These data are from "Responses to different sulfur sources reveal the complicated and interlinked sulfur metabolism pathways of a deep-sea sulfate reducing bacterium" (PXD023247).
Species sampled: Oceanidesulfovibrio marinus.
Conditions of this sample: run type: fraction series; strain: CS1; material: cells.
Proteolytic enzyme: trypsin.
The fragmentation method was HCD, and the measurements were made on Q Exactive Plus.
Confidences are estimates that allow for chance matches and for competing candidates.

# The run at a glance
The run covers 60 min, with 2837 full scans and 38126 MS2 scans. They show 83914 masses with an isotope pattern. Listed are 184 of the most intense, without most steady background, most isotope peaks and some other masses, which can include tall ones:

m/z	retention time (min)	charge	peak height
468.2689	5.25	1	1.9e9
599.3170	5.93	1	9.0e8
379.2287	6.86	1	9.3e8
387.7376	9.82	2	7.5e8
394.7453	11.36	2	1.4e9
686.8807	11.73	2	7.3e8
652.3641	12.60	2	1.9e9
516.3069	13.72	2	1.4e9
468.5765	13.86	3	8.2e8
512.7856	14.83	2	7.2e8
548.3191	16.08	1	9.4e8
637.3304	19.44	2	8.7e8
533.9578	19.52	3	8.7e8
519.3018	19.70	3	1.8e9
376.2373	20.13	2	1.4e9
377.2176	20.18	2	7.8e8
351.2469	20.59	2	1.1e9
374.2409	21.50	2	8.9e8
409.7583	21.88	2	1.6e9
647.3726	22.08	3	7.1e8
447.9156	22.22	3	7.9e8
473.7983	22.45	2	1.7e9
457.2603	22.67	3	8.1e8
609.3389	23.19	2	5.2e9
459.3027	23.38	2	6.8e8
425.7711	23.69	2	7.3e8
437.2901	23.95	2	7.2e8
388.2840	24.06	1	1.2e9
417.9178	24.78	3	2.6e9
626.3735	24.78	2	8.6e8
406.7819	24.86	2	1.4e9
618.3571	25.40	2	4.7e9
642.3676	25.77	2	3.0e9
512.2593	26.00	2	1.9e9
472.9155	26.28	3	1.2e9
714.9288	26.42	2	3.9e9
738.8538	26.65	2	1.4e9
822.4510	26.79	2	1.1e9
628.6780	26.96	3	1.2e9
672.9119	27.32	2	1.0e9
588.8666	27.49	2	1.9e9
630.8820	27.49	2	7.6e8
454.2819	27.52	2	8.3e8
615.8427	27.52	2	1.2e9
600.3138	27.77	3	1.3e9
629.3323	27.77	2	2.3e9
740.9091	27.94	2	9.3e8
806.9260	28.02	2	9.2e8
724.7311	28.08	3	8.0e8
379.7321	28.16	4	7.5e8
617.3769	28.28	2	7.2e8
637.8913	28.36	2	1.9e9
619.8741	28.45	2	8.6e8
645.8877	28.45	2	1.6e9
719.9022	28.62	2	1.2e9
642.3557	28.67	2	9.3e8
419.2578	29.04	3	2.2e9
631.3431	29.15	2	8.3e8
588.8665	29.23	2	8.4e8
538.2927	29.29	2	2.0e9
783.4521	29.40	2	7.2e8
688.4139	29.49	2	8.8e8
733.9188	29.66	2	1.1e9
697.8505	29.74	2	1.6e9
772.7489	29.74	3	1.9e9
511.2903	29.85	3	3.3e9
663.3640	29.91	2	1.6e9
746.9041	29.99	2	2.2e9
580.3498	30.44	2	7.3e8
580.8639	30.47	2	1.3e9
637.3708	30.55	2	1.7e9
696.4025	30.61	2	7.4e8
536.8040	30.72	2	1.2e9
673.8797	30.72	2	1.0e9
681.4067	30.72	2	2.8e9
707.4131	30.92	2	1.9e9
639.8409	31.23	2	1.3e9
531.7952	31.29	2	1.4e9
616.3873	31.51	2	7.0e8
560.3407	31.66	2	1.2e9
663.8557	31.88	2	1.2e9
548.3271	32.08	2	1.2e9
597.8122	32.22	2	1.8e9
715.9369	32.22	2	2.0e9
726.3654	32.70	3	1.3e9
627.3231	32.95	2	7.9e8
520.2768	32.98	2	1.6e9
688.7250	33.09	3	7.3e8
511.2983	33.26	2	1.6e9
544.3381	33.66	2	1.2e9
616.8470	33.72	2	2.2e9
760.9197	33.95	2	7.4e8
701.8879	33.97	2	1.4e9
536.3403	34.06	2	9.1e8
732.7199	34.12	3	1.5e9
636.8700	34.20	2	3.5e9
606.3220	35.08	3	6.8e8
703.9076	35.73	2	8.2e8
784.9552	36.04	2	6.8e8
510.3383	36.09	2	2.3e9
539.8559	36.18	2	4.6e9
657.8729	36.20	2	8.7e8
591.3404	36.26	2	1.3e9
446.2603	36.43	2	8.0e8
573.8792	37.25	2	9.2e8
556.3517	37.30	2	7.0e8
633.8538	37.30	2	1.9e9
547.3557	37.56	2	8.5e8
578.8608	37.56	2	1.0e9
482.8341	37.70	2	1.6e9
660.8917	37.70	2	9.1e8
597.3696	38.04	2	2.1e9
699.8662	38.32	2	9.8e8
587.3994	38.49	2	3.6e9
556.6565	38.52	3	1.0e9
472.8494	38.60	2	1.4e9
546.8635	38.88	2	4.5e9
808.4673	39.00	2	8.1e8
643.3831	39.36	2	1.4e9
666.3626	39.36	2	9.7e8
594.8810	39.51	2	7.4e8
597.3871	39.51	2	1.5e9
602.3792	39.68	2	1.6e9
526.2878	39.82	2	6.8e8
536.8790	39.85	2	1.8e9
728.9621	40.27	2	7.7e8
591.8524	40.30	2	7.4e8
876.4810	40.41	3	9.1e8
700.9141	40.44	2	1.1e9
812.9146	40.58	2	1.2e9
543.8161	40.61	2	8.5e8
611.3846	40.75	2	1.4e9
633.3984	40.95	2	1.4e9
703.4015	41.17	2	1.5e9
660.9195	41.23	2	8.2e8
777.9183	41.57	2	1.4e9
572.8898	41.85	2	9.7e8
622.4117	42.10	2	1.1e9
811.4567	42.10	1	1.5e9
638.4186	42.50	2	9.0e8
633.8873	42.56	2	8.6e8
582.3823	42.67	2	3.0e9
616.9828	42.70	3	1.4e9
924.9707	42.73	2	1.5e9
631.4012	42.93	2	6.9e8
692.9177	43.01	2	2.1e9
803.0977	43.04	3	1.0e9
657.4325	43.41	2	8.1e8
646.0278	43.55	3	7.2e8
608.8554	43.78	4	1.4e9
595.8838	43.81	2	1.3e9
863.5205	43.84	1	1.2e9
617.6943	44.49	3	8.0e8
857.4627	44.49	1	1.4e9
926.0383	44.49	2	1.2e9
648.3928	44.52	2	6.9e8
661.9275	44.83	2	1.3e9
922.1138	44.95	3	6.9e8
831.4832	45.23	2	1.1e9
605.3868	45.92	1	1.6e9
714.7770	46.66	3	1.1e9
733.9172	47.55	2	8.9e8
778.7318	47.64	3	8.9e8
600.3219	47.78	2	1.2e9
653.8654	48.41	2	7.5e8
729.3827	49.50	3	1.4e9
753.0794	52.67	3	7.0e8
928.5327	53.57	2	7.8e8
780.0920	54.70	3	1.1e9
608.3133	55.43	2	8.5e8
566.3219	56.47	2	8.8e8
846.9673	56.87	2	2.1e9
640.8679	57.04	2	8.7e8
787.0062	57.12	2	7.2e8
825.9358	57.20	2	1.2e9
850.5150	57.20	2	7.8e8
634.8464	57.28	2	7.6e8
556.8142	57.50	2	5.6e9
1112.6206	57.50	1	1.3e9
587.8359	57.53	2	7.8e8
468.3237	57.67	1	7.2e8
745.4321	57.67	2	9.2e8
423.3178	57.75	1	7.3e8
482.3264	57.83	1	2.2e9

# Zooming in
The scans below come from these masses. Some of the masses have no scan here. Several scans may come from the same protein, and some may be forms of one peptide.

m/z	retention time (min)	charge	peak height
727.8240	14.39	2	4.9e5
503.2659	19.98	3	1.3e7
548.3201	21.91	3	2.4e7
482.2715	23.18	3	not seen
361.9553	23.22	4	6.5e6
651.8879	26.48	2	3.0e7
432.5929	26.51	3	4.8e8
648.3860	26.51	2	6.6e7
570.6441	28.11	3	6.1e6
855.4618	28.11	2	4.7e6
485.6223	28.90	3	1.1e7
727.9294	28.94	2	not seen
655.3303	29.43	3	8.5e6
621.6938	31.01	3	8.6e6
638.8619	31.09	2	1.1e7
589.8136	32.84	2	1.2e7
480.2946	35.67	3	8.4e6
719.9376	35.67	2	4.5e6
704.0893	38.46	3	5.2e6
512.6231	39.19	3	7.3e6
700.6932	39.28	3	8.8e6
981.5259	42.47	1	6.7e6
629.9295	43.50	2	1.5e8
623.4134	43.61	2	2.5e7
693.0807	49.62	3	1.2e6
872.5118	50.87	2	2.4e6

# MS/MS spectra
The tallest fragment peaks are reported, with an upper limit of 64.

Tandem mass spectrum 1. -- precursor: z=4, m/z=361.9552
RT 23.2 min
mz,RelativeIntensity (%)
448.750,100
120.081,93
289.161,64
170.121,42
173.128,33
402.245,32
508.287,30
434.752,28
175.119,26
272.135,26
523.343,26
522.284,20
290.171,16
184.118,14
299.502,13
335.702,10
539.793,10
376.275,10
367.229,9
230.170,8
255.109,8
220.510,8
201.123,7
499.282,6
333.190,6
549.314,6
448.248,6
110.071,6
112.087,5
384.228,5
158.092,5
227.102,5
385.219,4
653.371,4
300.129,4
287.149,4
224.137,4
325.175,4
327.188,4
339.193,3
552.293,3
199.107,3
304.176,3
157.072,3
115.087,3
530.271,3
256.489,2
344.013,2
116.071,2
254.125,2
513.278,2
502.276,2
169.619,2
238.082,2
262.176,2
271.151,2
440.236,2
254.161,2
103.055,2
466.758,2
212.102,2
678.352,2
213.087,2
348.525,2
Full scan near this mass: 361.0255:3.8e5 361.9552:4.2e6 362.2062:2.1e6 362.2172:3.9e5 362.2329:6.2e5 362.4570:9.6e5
Matched peaks: 110.07: imm(H), 112.09: imm(R-NH3), 120.08: imm(F), 158.09: y1-NH3, 175.12: y1, 184.12: b1^2, 199.11: internal PE-CO, 224.14: b3^3, 227.10: internal PE, 230.17: cleaved tag, 254.16: internal RP, 256.49: b4^3, 271.15: y2-H2O, 272.14: y2-NH3, 289.16: y2, 299.50: b5^3, 304.18: internal FR, 327.19: b3-NH3^2, 335.70: b3^2, 348.53: b6^3, 367.23: b1, 384.23: b4^2, 385.22: y3-NH3, 402.25: y3, 440.24: b5-NH3^2, 448.75: b5^2, 513.28: b6-H2O^2, 522.28: b6^2, 530.27: internal FRPE, 539.79: y8^2, 549.31: y4, 653.37: b3-NH3, 678.35: y5
Putative IDs:
  (+229.16)-HFRPEFLNR (prob. 99%)
Source protein: Chaperone protein ClpB (clpB, A0ABX6NDD3)

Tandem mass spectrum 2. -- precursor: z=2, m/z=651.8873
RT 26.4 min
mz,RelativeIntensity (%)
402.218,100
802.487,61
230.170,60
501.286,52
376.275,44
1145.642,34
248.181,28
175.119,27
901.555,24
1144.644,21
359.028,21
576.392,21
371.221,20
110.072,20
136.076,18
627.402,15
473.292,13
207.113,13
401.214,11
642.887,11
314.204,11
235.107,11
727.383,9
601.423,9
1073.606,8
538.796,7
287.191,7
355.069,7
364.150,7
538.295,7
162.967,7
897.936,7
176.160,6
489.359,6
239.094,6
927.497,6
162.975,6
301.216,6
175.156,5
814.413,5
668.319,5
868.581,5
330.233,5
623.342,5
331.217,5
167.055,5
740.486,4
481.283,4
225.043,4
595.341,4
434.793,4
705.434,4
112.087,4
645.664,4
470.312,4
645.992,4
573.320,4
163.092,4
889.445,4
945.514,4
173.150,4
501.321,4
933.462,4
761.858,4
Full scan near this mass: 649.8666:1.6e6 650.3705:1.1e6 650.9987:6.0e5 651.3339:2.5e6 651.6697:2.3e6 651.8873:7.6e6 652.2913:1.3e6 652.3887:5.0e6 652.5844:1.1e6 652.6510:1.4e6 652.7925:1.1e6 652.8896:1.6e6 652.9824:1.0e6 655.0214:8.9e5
Matched peaks: 230.17: cleaved tag, 287.19: b1, 376.28: y1, 402.22: b2, 473.29: a3, 489.36: y2, 501.29: b3, 576.39: y3, 642.89: precursor-H2O^2, 705.43: y4, 727.38: b5, 802.49: y5, 814.41: b6, 901.56: y6, 927.50: b7
Putative IDs:
  (+229.16)-GDVPESLK(+229.16) (prob. 99%)
Source protein: Chaperone protein ClpB (clpB, A0ABX6NDD3)

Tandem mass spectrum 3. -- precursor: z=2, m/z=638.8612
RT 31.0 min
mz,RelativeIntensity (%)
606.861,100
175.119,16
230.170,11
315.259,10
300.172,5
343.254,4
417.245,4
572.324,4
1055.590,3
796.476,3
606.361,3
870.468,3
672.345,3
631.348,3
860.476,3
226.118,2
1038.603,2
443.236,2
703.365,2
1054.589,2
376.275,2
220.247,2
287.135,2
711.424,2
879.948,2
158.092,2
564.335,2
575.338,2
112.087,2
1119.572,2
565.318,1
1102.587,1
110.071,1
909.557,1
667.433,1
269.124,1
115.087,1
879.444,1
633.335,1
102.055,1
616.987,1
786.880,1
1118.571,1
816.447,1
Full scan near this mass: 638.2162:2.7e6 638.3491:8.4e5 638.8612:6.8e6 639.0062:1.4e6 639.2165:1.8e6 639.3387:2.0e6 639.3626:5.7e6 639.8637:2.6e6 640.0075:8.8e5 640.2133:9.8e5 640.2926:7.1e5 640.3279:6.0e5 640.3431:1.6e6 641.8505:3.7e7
Matched peaks: 102.06: imm(E), 112.09: imm(R-NH3), 158.09: y1-NH3, 175.12: y1, 230.17: cleaved tag, 287.14: y2-NH3, 315.26: a1, 343.25: b1, 417.25: y3, 606.86: precursor-CH4SO^2, 667.43: b4-CH4SO, 796.48: b5-CH4SO, 860.48: b5, 870.47: y7-CH4SO, 909.56: b6-CH4SO, 1038.60: b7-CH4SO
Putative IDs:
  (+229.16)-IM(+15.99)QLEIER (prob. 90%)
Source protein: Chaperone protein ClpB (clpB, A0ABX6NDD3)

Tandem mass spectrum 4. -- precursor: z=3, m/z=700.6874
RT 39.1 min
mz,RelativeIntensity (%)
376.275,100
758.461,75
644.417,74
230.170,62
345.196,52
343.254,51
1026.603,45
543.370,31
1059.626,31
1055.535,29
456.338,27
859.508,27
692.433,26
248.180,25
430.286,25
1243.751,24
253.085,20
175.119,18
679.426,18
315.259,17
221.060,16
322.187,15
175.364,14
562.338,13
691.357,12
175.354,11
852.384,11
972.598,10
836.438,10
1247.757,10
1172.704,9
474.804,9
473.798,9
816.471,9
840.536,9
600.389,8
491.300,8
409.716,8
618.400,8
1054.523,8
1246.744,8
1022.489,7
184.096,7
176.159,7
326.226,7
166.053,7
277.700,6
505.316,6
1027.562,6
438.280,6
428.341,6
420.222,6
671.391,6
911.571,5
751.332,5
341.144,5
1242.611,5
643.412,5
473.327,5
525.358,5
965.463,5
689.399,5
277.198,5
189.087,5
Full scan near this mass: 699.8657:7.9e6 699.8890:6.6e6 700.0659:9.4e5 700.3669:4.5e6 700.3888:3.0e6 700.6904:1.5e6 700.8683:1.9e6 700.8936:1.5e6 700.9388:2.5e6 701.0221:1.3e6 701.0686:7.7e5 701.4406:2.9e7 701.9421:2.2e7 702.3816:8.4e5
Matched peaks: 175.12: y1, 230.17: cleaved tag, 315.26: a1, 322.19: y2, 343.25: b1, 671.39: b5-H2O, 689.40: b5, 751.33: y6, 836.44: b6, 852.38: y7, 965.46: y8, 1022.49: y9
Putative IDs:
  (+229.16)-IGSTTM(+15.99)LEGITEQGDFR (prob. 90%)
Source protein: Chaperone protein ClpB (clpB, A0ABX6NDD3)

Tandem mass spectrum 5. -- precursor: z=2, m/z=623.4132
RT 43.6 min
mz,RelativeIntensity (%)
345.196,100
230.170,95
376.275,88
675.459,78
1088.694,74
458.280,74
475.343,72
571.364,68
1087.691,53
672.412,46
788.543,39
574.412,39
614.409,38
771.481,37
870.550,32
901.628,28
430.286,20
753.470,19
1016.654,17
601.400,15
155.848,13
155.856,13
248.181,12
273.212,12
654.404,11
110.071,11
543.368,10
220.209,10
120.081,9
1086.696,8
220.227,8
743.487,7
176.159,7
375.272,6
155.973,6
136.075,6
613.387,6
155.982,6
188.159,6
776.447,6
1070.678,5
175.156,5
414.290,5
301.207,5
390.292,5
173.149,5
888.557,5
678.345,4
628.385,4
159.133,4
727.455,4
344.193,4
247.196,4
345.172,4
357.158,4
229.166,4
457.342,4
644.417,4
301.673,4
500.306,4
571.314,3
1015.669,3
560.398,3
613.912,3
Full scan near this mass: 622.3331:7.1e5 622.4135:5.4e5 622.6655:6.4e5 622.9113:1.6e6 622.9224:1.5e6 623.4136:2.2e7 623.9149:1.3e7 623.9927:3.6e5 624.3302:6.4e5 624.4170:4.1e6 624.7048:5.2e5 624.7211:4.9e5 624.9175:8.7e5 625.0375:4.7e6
Matched peaks: 230.17: cleaved tag, 345.20: b1, 376.28: y1, 430.29: a2, 458.28: b2, 475.34: y2, 543.37: a3, 571.36: b3, 574.41: y3, 614.41: precursor-H2O^2, 644.42: a4, 654.40: b4-H2O, 672.41: b4, 675.46: y4, 743.49: a5, 753.47: b5-H2O, 771.48: b5, 788.54: y5, 870.55: b6, 901.63: y6
Putative IDs:
  (+229.16)-DLLTVVK(+229.16) (prob. 95%)
Source protein: Carrier domain-containing protein (E8L03_10420, A0ABX6NFG6)

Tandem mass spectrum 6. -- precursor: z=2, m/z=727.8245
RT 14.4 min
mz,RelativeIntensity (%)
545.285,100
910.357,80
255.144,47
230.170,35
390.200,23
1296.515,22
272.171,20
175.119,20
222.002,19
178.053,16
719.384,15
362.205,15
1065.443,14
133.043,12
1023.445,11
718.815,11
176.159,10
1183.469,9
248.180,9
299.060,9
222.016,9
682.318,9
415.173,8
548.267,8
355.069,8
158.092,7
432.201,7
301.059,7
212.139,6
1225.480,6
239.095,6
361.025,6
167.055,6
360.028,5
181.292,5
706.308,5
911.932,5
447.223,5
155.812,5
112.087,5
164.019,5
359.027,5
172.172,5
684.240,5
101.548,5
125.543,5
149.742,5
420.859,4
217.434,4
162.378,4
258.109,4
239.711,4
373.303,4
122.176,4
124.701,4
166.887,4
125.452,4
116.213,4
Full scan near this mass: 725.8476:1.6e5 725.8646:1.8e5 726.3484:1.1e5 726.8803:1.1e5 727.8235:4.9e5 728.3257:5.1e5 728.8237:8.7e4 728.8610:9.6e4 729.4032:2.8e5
Matched peaks: 112.09: imm(R-NH3), 133.04: imm(C(cam)), 158.09: y1-NH3, 175.12: y1, 230.17: cleaved tag, 255.14: y2-NH3, 272.17: y2, 362.21: a1, 390.20: b1, 415.17: y3-NH3, 432.20: y3, 447.22: b2, 545.29: y4, 548.27: b3, 718.82: precursor-H2O^2, 910.36: b6, 1023.45: b7, 1065.44: y9, 1183.47: b8
Putative IDs:
  (+229.16)-C(+57.02)GTC(+57.02)SDLC(+57.02)PR (prob. 99%)
Source protein: Heterodisulfide reductase subunit E (DQK91_00245, A0A6P1ZPE2)

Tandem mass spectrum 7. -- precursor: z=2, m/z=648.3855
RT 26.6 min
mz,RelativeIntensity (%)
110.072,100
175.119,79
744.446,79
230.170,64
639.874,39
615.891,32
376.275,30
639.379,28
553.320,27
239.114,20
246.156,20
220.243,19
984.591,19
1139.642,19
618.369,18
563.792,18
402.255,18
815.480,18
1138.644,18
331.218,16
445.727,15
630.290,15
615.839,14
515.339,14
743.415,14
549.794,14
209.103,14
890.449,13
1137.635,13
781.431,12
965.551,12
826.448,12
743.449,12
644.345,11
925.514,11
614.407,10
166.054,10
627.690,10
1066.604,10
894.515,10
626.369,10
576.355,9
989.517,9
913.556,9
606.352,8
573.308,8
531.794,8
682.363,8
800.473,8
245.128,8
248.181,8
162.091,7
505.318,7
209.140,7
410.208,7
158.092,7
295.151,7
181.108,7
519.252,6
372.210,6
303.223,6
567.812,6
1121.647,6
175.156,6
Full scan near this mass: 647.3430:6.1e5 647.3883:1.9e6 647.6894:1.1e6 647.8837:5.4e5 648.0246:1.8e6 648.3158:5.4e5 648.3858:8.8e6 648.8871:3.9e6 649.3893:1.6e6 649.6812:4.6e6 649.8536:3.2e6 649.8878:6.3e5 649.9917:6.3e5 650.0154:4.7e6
Matched peaks: 110.07: imm(H), 158.09: y1-NH3, 175.12: y1, 181.11: internal AH-CO, 209.10: internal AH, 230.17: cleaved tag, 295.15: y2-NH3, 303.22: a1, 331.22: b1, 402.26: b2, 515.34: b3, 553.32: y5, 614.41: b4, 639.38: precursor-H2O^2, 639.87: precursor-NH3^2, 682.36: y6, 743.45: b5, 781.43: y7, 800.47: b6, 894.52: y8, 913.56: b7, 965.55: y9, 984.59: b8, 1121.65: b9
Putative IDs:
  (+229.16)-TAIVEGLAHR (prob. 99%)
Source protein: Chaperone protein ClpB (clpB, A0ABX6NDD3)

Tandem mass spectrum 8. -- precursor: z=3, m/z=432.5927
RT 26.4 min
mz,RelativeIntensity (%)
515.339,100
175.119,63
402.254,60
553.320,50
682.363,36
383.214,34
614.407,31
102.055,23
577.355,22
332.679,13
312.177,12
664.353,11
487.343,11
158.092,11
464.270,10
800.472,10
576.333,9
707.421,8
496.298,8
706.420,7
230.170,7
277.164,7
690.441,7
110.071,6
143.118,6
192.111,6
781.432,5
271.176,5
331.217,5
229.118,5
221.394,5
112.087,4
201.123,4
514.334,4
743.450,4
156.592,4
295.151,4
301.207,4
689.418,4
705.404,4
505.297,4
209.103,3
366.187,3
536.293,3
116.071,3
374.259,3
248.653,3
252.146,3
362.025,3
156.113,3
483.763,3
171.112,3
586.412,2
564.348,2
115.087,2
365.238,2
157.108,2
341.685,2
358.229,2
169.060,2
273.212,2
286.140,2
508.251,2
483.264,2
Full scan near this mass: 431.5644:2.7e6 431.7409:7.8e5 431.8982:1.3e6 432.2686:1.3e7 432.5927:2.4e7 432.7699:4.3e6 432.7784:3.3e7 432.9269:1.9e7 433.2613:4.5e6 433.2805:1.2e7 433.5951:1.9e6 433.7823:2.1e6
The same neutral mass as scan 7, at another charge and at about the same time. Recurring here: that scan's b3, b4, b5, b6, y1, y5, y6 and y7.
Matched peaks: 102.06: imm(E), 110.07: imm(H), 112.09: imm(R-NH3), 143.12: internal GL-CO, 156.59: y2^2, 157.11: y1-H2O, 158.09: y1-NH3, 171.11: internal GL, 175.12: y1, 192.11: y3^2, 201.12: internal VE-CO, 209.10: internal AH, 229.12: internal VE, 230.17: cleaved tag, 248.65: y4^2, 277.16: y5^2, 286.14: internal VEG, 295.15: y2-NH3, 312.18: y2, 331.22: b1, 332.68: y6-H2O^2, 341.69: y6^2, 366.19: y3-NH3, 374.26: a2, 383.21: y3, 402.25: b2, 487.34: a3, 496.30: y4, 515.34: b3, 536.29: y5-NH3, 553.32: y5, 586.41: a4, 614.41: b4, 664.35: y6-H2O, 682.36: y6, 743.45: b5, 781.43: y7, 800.47: b6
Putative IDs:
  (+229.16)-TAIVEGLAHR (prob. 99%)
Source protein: Chaperone protein ClpB (clpB, A0ABX6NDD3)

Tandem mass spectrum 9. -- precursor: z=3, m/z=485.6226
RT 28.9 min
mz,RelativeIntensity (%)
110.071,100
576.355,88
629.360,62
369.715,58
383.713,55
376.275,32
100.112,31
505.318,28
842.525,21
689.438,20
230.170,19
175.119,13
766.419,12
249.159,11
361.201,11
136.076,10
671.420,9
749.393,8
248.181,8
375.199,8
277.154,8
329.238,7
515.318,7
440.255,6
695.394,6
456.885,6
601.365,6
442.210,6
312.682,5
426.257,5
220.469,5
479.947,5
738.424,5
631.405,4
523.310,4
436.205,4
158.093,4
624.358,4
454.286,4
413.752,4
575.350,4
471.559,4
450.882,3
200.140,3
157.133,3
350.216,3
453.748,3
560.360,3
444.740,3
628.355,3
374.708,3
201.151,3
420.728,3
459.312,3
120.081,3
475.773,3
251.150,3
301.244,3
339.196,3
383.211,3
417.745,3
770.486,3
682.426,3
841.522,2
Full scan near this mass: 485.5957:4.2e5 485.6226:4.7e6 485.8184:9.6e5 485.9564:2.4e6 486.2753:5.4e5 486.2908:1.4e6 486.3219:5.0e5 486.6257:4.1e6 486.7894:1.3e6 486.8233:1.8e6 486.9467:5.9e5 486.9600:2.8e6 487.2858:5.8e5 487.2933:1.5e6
Matched peaks: 110.07: imm(H), 230.17: cleaved tag, 251.15: internal HL, 301.24: a1, 329.24: b1, 374.71: b4-H2O^2, 375.20: b4-NH3^2, 376.28: y1, 383.71: b4^2, 413.75: y5^2, 440.26: b5^2, 475.77: b6^2, 479.95: precursor-NH3^3, 505.32: y2, 515.32: b2, 576.36: y3, 601.37: a3, 629.36: b3, 689.44: y4, 738.42: a4, 749.39: b4-NH3, 766.42: b4
Putative IDs:
  (+229.16)-VWNHLAEK(+229.16) (prob. 99%)
Source protein: Carrier domain-containing protein (E8L03_10420, A0ABX6NFG6)

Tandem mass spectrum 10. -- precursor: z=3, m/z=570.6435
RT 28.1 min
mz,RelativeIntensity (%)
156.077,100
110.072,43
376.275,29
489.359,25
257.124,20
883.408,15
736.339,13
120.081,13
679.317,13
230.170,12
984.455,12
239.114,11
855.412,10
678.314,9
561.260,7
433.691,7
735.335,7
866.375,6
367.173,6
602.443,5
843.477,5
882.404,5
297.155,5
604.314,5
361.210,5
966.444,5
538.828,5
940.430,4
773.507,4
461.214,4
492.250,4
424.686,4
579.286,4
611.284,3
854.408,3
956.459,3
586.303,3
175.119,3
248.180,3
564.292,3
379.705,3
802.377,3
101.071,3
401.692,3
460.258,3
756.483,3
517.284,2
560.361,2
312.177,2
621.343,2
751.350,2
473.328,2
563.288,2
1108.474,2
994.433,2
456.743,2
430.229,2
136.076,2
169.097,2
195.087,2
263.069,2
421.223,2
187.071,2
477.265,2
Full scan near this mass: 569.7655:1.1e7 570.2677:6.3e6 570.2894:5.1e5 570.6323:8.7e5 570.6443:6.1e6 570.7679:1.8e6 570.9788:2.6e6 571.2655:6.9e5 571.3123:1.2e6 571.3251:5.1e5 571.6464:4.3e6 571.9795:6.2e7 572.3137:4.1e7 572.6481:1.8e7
Matched peaks: 230.17: cleaved tag, 376.28: y1, 460.26: b2, 489.36: y2, 517.28: b3, 586.30: b4-H2O, 602.44: y3, 604.31: b4, 751.35: b5, 756.48: y5-NH3, 773.51: y5, 802.38: b6-CH4SO, 866.38: b6, 966.44: a8, 994.43: b8, 1108.47: b9
Putative IDs:
  (+229.16)-TEGSM(+15.99)DAGNLLK(+229.16) (prob. 99%)
Source protein: Chaperone protein ClpB (clpB, A0ABX6NDD3)

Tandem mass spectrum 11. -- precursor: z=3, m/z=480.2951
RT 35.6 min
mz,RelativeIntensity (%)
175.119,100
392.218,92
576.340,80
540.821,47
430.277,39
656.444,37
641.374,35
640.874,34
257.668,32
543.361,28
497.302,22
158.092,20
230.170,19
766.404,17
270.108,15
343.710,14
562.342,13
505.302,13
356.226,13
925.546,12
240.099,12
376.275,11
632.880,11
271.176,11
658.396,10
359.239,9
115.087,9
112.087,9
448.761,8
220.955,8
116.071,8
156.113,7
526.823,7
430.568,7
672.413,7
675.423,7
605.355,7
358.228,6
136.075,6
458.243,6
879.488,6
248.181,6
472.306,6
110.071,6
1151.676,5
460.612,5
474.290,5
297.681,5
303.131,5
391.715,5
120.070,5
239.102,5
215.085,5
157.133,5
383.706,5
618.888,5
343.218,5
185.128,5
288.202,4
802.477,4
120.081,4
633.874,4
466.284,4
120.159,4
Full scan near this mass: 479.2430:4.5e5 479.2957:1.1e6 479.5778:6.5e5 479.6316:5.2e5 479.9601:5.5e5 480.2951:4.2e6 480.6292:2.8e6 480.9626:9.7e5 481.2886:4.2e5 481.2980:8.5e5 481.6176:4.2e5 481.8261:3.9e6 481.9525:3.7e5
Matched peaks: 112.09: imm(R-NH3), 157.13: internal LA-CO, 158.09: y1-NH3, 175.12: y1, 185.13: internal LA, 230.17: cleaved tag, 257.67: b3^2, 270.11: internal PGD, 271.18: y2-NH3, 288.20: y2, 297.68: b4-NH3^2, 358.23: b2, 359.24: y3, 383.71: b6-NH3^2, 392.22: b6^2, 430.28: y4, 448.76: b7^2, 474.29: precursor-H2O^3, 497.30: b3-NH3, 505.30: b8^2, 540.82: b9^2, 543.36: y5, 576.34: b10^2, 632.88: b11^2, 656.44: y6, 766.40: b6-NH3, 879.49: b7-NH3, 925.55: y9, 1151.68: b10
Putative IDs:
  (+229.16)-GARPGDLLAAIR (prob. 99%)
Source protein: Heterodisulfide reductase subunit E (DQK91_00245, A0A6P1ZPE2)

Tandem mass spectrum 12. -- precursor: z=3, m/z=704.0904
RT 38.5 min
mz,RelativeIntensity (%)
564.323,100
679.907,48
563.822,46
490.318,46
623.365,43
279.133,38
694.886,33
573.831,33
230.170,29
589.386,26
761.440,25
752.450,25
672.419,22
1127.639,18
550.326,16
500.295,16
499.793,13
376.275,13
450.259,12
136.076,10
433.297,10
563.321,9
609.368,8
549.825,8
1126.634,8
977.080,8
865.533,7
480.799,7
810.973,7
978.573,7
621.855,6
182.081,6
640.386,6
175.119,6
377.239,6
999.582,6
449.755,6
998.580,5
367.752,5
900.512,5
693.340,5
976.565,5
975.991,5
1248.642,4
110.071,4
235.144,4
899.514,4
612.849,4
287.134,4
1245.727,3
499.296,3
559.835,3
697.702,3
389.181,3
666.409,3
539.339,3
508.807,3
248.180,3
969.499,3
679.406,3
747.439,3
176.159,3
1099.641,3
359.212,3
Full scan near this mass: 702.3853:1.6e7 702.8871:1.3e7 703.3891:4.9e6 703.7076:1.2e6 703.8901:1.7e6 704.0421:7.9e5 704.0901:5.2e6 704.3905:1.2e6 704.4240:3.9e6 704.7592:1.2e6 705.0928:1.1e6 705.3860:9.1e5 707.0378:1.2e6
Matched peaks: 136.08: imm(Y), 230.17: cleaved tag, 367.75: b2^2, 376.28: y1, 377.24: b1, 433.30: y2, 480.80: b4^2, 490.32: y3, 573.83: b6^2, 589.39: y4, 623.37: b7^2, 679.91: b8^2, 752.45: y5, 761.44: b9^2, 810.97: b10^2, 865.53: y6, 1245.73: b7
Putative IDs:
  (+229.16)-FK(+229.16)PEGEVIYVGGK(+229.16) (prob. 99%)
Source protein: Heterodisulfide reductase subunit E (DQK91_00245, A0A6P1ZPE2)

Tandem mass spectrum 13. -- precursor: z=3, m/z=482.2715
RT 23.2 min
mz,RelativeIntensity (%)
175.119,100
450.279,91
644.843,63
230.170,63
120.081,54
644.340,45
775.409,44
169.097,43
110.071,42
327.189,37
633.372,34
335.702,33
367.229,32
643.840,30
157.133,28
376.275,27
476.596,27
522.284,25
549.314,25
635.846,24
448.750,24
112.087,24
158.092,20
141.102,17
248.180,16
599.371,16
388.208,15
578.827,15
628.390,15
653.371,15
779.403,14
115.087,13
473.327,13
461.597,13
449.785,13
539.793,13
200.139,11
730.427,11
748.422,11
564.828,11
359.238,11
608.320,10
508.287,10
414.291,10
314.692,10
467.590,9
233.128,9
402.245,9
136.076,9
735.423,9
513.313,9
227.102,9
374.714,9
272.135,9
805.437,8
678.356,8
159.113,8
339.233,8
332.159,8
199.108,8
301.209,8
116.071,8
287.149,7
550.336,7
The same neutral mass as scan 1, in a different charge state and at about the same time. Recurring here: that scan's b3^2, b5^2, b6^2, y1, y3, y4, y5 and y8^2.
Matched peaks: 110.07: imm(H), 112.09: imm(R-NH3), 120.08: imm(F), 158.09: y1-NH3, 175.12: y1, 199.11: internal PE-CO, 227.10: internal PE, 230.17: cleaved tag, 272.14: y2-NH3, 327.19: b3-NH3^2, 335.70: b3^2, 339.23: a1, 367.23: b1, 388.21: y6^2, 402.25: y3, 448.75: b5^2, 476.60: precursor-NH3^3, 522.28: b6^2, 539.79: y8^2, 549.31: y4, 578.83: b7^2, 635.85: b8^2, 653.37: b3-NH3, 678.36: y5, 775.41: y6
Putative IDs:
  (+229.16)-HFRPEFLNR (prob. 99%)
Source protein: Chaperone protein ClpB (clpB, A0ABX6NDD3)

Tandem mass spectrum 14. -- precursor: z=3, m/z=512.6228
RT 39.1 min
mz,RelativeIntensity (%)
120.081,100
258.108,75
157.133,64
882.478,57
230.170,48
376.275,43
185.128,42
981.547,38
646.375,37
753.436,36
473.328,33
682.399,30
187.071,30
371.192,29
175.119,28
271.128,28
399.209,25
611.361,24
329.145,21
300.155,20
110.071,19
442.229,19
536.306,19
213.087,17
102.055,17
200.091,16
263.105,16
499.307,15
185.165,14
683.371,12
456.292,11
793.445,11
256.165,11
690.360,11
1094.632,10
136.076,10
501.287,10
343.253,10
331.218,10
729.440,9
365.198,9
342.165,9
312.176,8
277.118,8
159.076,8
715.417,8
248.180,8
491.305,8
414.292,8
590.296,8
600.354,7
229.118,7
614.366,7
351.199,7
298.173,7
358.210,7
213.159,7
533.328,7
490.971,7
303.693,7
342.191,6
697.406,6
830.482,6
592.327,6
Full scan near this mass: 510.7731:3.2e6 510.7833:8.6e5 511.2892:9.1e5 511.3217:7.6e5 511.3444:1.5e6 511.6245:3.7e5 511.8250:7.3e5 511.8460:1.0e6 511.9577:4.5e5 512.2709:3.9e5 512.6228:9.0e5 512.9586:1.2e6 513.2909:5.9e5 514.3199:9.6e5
Matched peaks: 102.06: imm(E), 110.07: imm(H), 157.13: a2, 175.12: y1, 185.13: b2, 256.17: internal AAL, 258.11: internal ADA, 300.16: b3, 312.18: y2, 329.15: internal ADAA, 371.19: b4, 399.21: y3, 442.23: b5, 611.36: y5, 682.40: y6, 753.44: y7, 882.48: y8, 981.55: y9, 1094.63: y10
Putative IDs:
  IADAALVEAAVLSHR (prob. 99%)
Source protein: Chaperone protein ClpB (clpB, A0ABX6NDD3)

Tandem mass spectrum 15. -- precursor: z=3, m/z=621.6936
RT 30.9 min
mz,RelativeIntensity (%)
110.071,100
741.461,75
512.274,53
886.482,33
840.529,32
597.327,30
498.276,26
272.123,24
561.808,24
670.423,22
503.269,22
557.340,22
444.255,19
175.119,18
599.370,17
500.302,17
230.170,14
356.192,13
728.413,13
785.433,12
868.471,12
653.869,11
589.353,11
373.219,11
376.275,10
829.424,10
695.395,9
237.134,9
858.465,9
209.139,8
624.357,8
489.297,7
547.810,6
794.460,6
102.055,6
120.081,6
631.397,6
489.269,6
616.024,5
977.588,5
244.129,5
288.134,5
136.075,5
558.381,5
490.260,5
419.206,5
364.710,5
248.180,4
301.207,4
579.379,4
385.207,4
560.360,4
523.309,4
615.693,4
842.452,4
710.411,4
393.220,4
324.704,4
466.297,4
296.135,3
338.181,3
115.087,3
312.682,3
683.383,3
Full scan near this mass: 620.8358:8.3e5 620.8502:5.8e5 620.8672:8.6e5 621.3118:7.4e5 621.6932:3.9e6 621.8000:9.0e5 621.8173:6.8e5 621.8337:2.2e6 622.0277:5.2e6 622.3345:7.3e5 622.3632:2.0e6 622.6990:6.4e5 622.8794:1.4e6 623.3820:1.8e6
Matched peaks: 102.06: imm(E), 110.07: imm(H), 175.12: y1, 209.14: internal HV-CO, 230.17: cleaved tag, 237.13: internal HV, 296.14: internal GTH, 301.21: b1, 338.18: internal THV, 356.19: y3-NH3, 373.22: y3, 444.26: y4, 489.30: y9^2, 500.30: b4, 503.27: b9-H2O^2, 512.27: b9^2, 557.34: y5, 561.81: b10^2, 597.33: b11^2, 599.37: b5, 615.69: precursor-H2O^3, 616.02: precursor-H2O^3+i, 653.87: b12^2, 670.42: y6, 710.41: b13^2, 728.41: b6, 741.46: y7, 785.43: b7, 794.46: b15^2, 840.53: y8, 868.47: b8-H2O, 886.48: b8, 977.59: y9
Putative IDs:
  (+229.16)-AAGAVEGTHVALLAPTR (prob. 99%)
Source protein: Carrier domain-containing protein (E8L03_10420, A0ABX6NFG6)

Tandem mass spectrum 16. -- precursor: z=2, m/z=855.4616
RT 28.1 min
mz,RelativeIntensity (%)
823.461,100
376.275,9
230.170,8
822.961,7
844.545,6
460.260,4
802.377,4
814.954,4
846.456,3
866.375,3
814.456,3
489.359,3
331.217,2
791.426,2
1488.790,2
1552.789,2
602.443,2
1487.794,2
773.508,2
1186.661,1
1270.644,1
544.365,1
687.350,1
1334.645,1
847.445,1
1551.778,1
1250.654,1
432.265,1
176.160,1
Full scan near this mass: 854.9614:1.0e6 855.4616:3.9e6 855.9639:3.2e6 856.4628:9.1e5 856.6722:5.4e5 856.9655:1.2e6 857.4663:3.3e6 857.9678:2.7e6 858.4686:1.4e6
Same neutral mass as scan 10, in a different charge state and at about the same time. Shared peaks include that scan's b2, b6, y1, y2, y3 and y5.
Matched peaks: 230.17: cleaved tag, 331.22: b1, 376.28: y1, 432.27: a2, 460.26: b2, 489.36: y2, 602.44: y3, 687.35: b5-CH4SO, 773.51: y5, 802.38: b6-CH4SO, 823.46: precursor-CH4SO^2, 844.55: y6, 846.46: precursor-H2O^2, 866.38: b6, 1186.66: y10-CH4SO, 1250.65: y10, 1270.64: b11-CH4SO, 1334.65: b11
Putative IDs:
  (+229.16)-TEGSM(+15.99)DAGNLLK(+229.16) (prob. 99%)
Source protein: Chaperone protein ClpB (clpB, A0ABX6NDD3)

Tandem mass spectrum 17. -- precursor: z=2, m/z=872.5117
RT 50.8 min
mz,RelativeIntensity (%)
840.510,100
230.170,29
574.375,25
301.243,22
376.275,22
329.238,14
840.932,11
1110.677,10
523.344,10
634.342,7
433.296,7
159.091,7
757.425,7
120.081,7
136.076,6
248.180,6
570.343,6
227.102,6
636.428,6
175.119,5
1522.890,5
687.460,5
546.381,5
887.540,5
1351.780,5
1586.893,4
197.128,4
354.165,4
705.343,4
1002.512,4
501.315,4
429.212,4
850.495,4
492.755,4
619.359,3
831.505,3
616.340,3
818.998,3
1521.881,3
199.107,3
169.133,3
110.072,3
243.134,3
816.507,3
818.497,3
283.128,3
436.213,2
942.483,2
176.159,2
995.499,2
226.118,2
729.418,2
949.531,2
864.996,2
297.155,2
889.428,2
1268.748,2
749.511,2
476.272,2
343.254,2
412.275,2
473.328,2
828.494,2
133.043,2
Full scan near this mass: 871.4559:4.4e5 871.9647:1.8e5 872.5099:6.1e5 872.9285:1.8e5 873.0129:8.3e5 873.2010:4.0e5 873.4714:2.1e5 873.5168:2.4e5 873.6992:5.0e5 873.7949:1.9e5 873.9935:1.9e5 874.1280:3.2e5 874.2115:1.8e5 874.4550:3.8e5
Matched peaks: 120.08: imm(F), 136.08: imm(Y), 230.17: cleaved tag, 301.24: a1, 329.24: b1, 376.28: y1, 412.28: b2-CH4SO, 476.27: b2, 523.34: y2, 570.34: b4-CH4SO, 634.34: b4, 636.43: y3, 749.51: y4, 840.51: precursor-CH4SO^2, 995.50: b7, 1110.68: y7, 1268.75: y9, 1351.78: y10-CH4SO
Putative IDs:
  (+229.16)-VM(+15.99)GTPTYLLFK(+229.16) (prob. 99%)
Source protein: Thioredoxin 1 (E8L03_17320, A0ABX6NK26)

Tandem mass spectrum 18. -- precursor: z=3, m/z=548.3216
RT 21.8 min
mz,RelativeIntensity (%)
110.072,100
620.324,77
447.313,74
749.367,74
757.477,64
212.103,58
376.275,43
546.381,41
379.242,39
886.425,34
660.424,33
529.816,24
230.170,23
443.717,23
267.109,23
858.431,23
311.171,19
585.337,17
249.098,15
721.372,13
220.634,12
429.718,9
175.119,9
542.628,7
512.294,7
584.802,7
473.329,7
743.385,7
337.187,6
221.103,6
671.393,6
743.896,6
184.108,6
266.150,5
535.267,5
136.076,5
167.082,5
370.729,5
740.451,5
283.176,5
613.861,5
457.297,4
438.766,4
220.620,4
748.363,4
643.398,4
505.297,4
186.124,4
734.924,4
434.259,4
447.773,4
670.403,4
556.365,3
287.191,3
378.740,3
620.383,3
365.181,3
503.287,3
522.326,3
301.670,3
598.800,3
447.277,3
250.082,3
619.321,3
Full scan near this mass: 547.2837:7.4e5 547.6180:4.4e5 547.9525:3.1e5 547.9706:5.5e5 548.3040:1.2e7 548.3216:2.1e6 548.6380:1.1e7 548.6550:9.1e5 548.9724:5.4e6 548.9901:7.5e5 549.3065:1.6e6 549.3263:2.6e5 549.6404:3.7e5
Matched peaks: no ion series assigned
Putative IDs: no peptide assigned

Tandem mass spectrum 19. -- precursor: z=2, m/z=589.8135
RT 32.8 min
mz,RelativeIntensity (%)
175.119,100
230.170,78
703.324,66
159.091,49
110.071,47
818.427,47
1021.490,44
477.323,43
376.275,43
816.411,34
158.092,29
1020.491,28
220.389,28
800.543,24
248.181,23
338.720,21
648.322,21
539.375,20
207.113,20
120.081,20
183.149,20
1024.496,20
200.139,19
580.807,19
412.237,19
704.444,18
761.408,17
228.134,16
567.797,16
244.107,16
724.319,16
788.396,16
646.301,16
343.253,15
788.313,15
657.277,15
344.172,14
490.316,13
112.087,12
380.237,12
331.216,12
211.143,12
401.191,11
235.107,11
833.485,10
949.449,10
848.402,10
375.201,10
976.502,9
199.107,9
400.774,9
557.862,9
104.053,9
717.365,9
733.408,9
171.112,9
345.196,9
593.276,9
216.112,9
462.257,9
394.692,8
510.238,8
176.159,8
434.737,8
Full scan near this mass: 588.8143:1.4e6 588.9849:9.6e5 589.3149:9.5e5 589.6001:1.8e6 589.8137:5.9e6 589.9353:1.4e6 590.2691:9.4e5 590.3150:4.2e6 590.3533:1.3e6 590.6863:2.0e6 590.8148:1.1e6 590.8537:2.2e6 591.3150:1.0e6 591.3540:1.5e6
Matched peaks: 104.05: imm(M), 112.09: imm(R-NH3), 158.09: y1-NH3, 159.09: imm(W), 175.12: y1, 228.13: internal GLG, 230.17: cleaved tag, 331.22: b1, 344.17: y2-NH3, 401.19: y3-NH3, 462.26: b2, 580.81: precursor-H2O^2, 648.32: b4, 717.37: y6, 733.41: a5, 761.41: b5, 818.43: b6, 848.40: y7
Putative IDs:
  (+229.16)-TMEGLGWR (prob. 85%)
  none of these (prob. 15%)
Source protein: Carrier domain-containing protein (E8L03_10420, A0ABX6NFG6)

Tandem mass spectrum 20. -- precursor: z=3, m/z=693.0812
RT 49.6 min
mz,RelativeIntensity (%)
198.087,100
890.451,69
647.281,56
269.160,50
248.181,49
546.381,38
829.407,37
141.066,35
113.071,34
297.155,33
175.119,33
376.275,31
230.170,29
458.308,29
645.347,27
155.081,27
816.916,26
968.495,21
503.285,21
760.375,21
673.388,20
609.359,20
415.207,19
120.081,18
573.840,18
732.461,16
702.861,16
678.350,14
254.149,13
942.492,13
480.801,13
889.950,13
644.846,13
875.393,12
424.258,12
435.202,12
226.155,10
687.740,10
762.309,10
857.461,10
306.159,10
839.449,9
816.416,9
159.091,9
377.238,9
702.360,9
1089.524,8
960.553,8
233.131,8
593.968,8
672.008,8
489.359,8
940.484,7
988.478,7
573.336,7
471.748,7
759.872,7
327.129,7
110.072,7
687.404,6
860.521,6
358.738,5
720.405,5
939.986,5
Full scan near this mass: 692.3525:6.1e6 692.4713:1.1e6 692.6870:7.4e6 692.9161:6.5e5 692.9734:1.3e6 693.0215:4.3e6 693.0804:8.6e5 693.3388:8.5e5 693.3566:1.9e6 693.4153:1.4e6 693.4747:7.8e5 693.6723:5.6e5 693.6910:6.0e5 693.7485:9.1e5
Matched peaks: 159.09: imm(W), 230.17: cleaved tag, 358.74: b2^2, 376.28: y1, 424.26: b3^2, 480.80: b4^2, 489.36: y2, 546.38: y3, 573.84: b5^2, 609.36: b6^2, 673.39: b7^2, 687.40: precursor-NH3^3, 687.74: precursor-NH3^3+i, 732.46: y4, 860.52: y5
Putative IDs:
  (+229.16)-K(+229.16)EMIWAQWGLK(+229.16) (prob. 99%)
Source protein: Heterodisulfide reductase subunit E (DQK91_00245, A0A6P1ZPE2)

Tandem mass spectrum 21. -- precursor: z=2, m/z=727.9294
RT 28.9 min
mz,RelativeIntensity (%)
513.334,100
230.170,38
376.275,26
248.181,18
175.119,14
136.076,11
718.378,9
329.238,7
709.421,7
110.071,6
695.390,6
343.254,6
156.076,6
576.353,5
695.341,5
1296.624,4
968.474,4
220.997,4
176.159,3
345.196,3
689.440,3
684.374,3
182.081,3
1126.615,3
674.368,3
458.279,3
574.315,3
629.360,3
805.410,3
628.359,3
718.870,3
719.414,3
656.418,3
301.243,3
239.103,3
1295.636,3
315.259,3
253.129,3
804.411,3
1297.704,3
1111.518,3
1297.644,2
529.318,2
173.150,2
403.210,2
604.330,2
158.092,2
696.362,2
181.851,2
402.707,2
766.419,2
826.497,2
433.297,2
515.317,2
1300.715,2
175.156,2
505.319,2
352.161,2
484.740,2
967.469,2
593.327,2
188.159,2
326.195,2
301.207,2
The same neutral mass as scan 9, in a different charge state and at about the same time. The peaks in common include scan 9's b1, b2, b3, b4, y1, y2, y3 and y4.
Matched peaks: 110.07: imm(H), 230.17: cleaved tag, 301.24: a1, 329.24: b1, 376.28: y1, 505.32: y2, 515.32: b2, 576.35: y3, 629.36: b3, 689.44: y4, 719.41: precursor-NH3^2, 766.42: b4, 826.50: y5, 1126.62: y7
Putative IDs:
  (+229.16)-VWNHLAEK(+229.16) (prob. 99%)
Source protein: Carrier domain-containing protein (E8L03_10420, A0ABX6NFG6)

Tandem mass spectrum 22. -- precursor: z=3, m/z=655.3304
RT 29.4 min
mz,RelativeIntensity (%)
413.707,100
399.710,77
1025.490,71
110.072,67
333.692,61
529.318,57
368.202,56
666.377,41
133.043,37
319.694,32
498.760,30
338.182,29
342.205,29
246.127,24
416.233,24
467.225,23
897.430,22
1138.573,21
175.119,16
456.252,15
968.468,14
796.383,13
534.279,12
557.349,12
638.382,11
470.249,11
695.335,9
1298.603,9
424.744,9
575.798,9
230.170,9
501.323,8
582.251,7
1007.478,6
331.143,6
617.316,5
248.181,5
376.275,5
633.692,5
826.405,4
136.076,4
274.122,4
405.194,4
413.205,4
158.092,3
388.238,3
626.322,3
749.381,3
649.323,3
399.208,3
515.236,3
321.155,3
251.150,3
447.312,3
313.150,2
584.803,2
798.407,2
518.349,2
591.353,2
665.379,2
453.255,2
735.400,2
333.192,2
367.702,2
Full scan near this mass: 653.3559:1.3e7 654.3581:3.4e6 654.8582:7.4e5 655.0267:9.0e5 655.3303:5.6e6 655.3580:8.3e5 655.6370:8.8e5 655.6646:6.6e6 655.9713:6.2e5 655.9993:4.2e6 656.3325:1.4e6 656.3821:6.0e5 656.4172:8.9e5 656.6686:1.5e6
Matched peaks: 110.07: imm(H), 133.04: imm(C(cam)), 136.08: imm(Y), 158.09: y1-NH3, 175.12: y1, 230.17: cleaved tag, 246.13: internal C(+57.02)I-CO, 251.15: internal LH, 274.12: internal C(+57.02)I, 321.16: y2-NH3, 331.14: internal C(+57.02)IG, 333.69: b4^2, 338.18: y2, 388.24: a2, 413.71: b5^2, 416.23: b2, 467.23: y3, 470.25: b6^2, 498.76: b7^2, 501.32: a3, 529.32: b3, 534.28: b8^2, 575.80: b9-H2O^2, 582.25: y4, 584.80: b9^2, 626.32: b10-H2O^2, 638.38: a4, 649.32: precursor-H2O^3, 666.38: b4, 695.34: y5, 749.38: b12^2, 796.38: y6, 798.41: a5, 826.41: b5, 897.43: y7, 968.47: y8, 1007.48: y9-H2O, 1025.49: y9, 1138.57: y10, 1298.60: y11
Putative IDs:
  (+229.16)-GELHC(+57.02)IGATTLDEYR (prob. 99%)
Source protein: Chaperone protein ClpB (clpB, A0ABX6NDD3)

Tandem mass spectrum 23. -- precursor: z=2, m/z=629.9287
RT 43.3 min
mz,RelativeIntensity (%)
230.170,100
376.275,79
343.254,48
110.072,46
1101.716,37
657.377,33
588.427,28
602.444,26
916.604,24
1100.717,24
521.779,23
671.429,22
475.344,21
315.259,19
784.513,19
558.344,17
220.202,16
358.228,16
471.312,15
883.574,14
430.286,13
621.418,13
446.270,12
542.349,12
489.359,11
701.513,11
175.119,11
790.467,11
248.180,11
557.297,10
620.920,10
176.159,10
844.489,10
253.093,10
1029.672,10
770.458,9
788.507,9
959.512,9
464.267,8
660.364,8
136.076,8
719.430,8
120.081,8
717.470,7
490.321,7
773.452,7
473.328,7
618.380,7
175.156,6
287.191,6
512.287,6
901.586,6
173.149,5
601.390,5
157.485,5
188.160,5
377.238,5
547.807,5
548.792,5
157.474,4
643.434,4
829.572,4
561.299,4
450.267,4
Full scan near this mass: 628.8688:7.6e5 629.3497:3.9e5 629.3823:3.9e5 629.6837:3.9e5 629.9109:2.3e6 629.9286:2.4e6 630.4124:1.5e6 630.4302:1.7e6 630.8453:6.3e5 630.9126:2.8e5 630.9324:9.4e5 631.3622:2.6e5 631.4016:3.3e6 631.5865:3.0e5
Matched peaks: 230.17: cleaved tag, 315.26: a1, 343.25: b1, 376.28: y1, 430.29: b2, 475.34: y2, 558.34: b3, 588.43: y3, 620.92: precursor-H2O^2, 621.42: precursor-NH3^2, 643.43: a4, 671.43: b4, 701.51: y4, 784.51: b5, 829.57: y5, 883.57: b6, 916.60: y6
Putative IDs:
  (+229.16)-LSQILVK(+229.16) (prob. 99%)
Source protein: Chaperone protein ClpB (clpB, A0ABX6NDD3)
Likely interfering peptide: (+229.16)-GAIADLIK(+229.16), charge 2, m/z 629.91; its peaks: 358.23: b2, 471.31: b3, 489.36: y2, 542.35: b4, 602.44: y3, 657.38: b5, 717.47: y4, 770.46: b6, 788.51: y5, 901.59: y6

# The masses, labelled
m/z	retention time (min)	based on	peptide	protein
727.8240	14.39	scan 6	(+229.16)-C(+57.02)GTC(+57.02)SDLC(+57.02)PR	Heterodisulfide reductase subunit E (A0A6P1ZPE2)
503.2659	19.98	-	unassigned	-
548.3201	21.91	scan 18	unassigned	-
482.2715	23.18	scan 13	(+229.16)-HFRPEFLNR	clpB
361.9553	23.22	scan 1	(+229.16)-HFRPEFLNR	clpB
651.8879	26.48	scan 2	(+229.16)-GDVPESLK(+229.16)	clpB
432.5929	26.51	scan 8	(+229.16)-TAIVEGLAHR	clpB
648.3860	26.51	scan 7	(+229.16)-TAIVEGLAHR	clpB
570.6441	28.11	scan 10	(+229.16)-TEGSM(+15.99)DAGNLLK(+229.16)	clpB
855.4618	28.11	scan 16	(+229.16)-TEGSM(+15.99)DAGNLLK(+229.16)	clpB
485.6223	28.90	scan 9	(+229.16)-VWNHLAEK(+229.16)	Carrier domain-containing protein (A0ABX6NFG6)
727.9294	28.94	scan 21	(+229.16)-VWNHLAEK(+229.16)	Carrier domain-containing protein (A0ABX6NFG6)
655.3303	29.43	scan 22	(+229.16)-GELHC(+57.02)IGATTLDEYR	clpB
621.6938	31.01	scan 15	(+229.16)-AAGAVEGTHVALLAPTR	Carrier domain-containing protein (A0ABX6NFG6)
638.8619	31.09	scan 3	(+229.16)-IM(+15.99)QLEIER	clpB
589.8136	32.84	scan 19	(+229.16)-TMEGLGWR	Carrier domain-containing protein (A0ABX6NFG6)
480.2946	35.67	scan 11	(+229.16)-GARPGDLLAAIR	Heterodisulfide reductase subunit E (A0A6P1ZPE2)
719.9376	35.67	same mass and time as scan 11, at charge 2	(+229.16)-GARPGDLLAAIR	Heterodisulfide reductase subunit E (A0A6P1ZPE2)
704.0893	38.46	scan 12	(+229.16)-FK(+229.16)PEGEVIYVGGK(+229.16)	Heterodisulfide reductase subunit E (A0A6P1ZPE2)
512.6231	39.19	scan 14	IADAALVEAAVLSHR	clpB
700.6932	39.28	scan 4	(+229.16)-IGSTTM(+15.99)LEGITEQGDFR	clpB
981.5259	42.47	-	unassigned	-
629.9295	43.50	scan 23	(+229.16)-LSQILVK(+229.16)	clpB
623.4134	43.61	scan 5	(+229.16)-DLLTVVK(+229.16)	Carrier domain-containing protein (A0ABX6NFG6)
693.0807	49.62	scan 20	(+229.16)-K(+229.16)EMIWAQWGLK(+229.16)	Heterodisulfide reductase subunit E (A0A6P1ZPE2)
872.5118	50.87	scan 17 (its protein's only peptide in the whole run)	(+229.16)-VM(+15.99)GTPTYLLFK(+229.16)	Thioredoxin 1 (A0ABX6NK26) (rests on one peptide)

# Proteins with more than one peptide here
- Scans 1, 2, 3, 4, 7, 8, 10, 13, 14, 16, 22 and 23: 9 peptides of Chaperone protein ClpB (clpB, A0ABX6NDD3). These scans cover residues 90-96, 218-227, 231-238, 294-305, 311-325, 370-384, 424-431, 732-748 and 762-770 of its 884 residues.
- Scans 5, 9, 15, 19 and 21: 4 peptides of Carrier domain-containing protein (E8L03_10420, A0ABX6NFG6). These scans cover residues 53-69, 334-341, 598-605 and 656-662 of its 924 residues.
- Scans 6, 11, 12 and 20: 4 peptides of Heterodisulfide reductase subunit E (DQK91_00245, A0A6P1ZPE2). These scans cover residues 47-57, 72-93 and 188-200 of its 392 residues.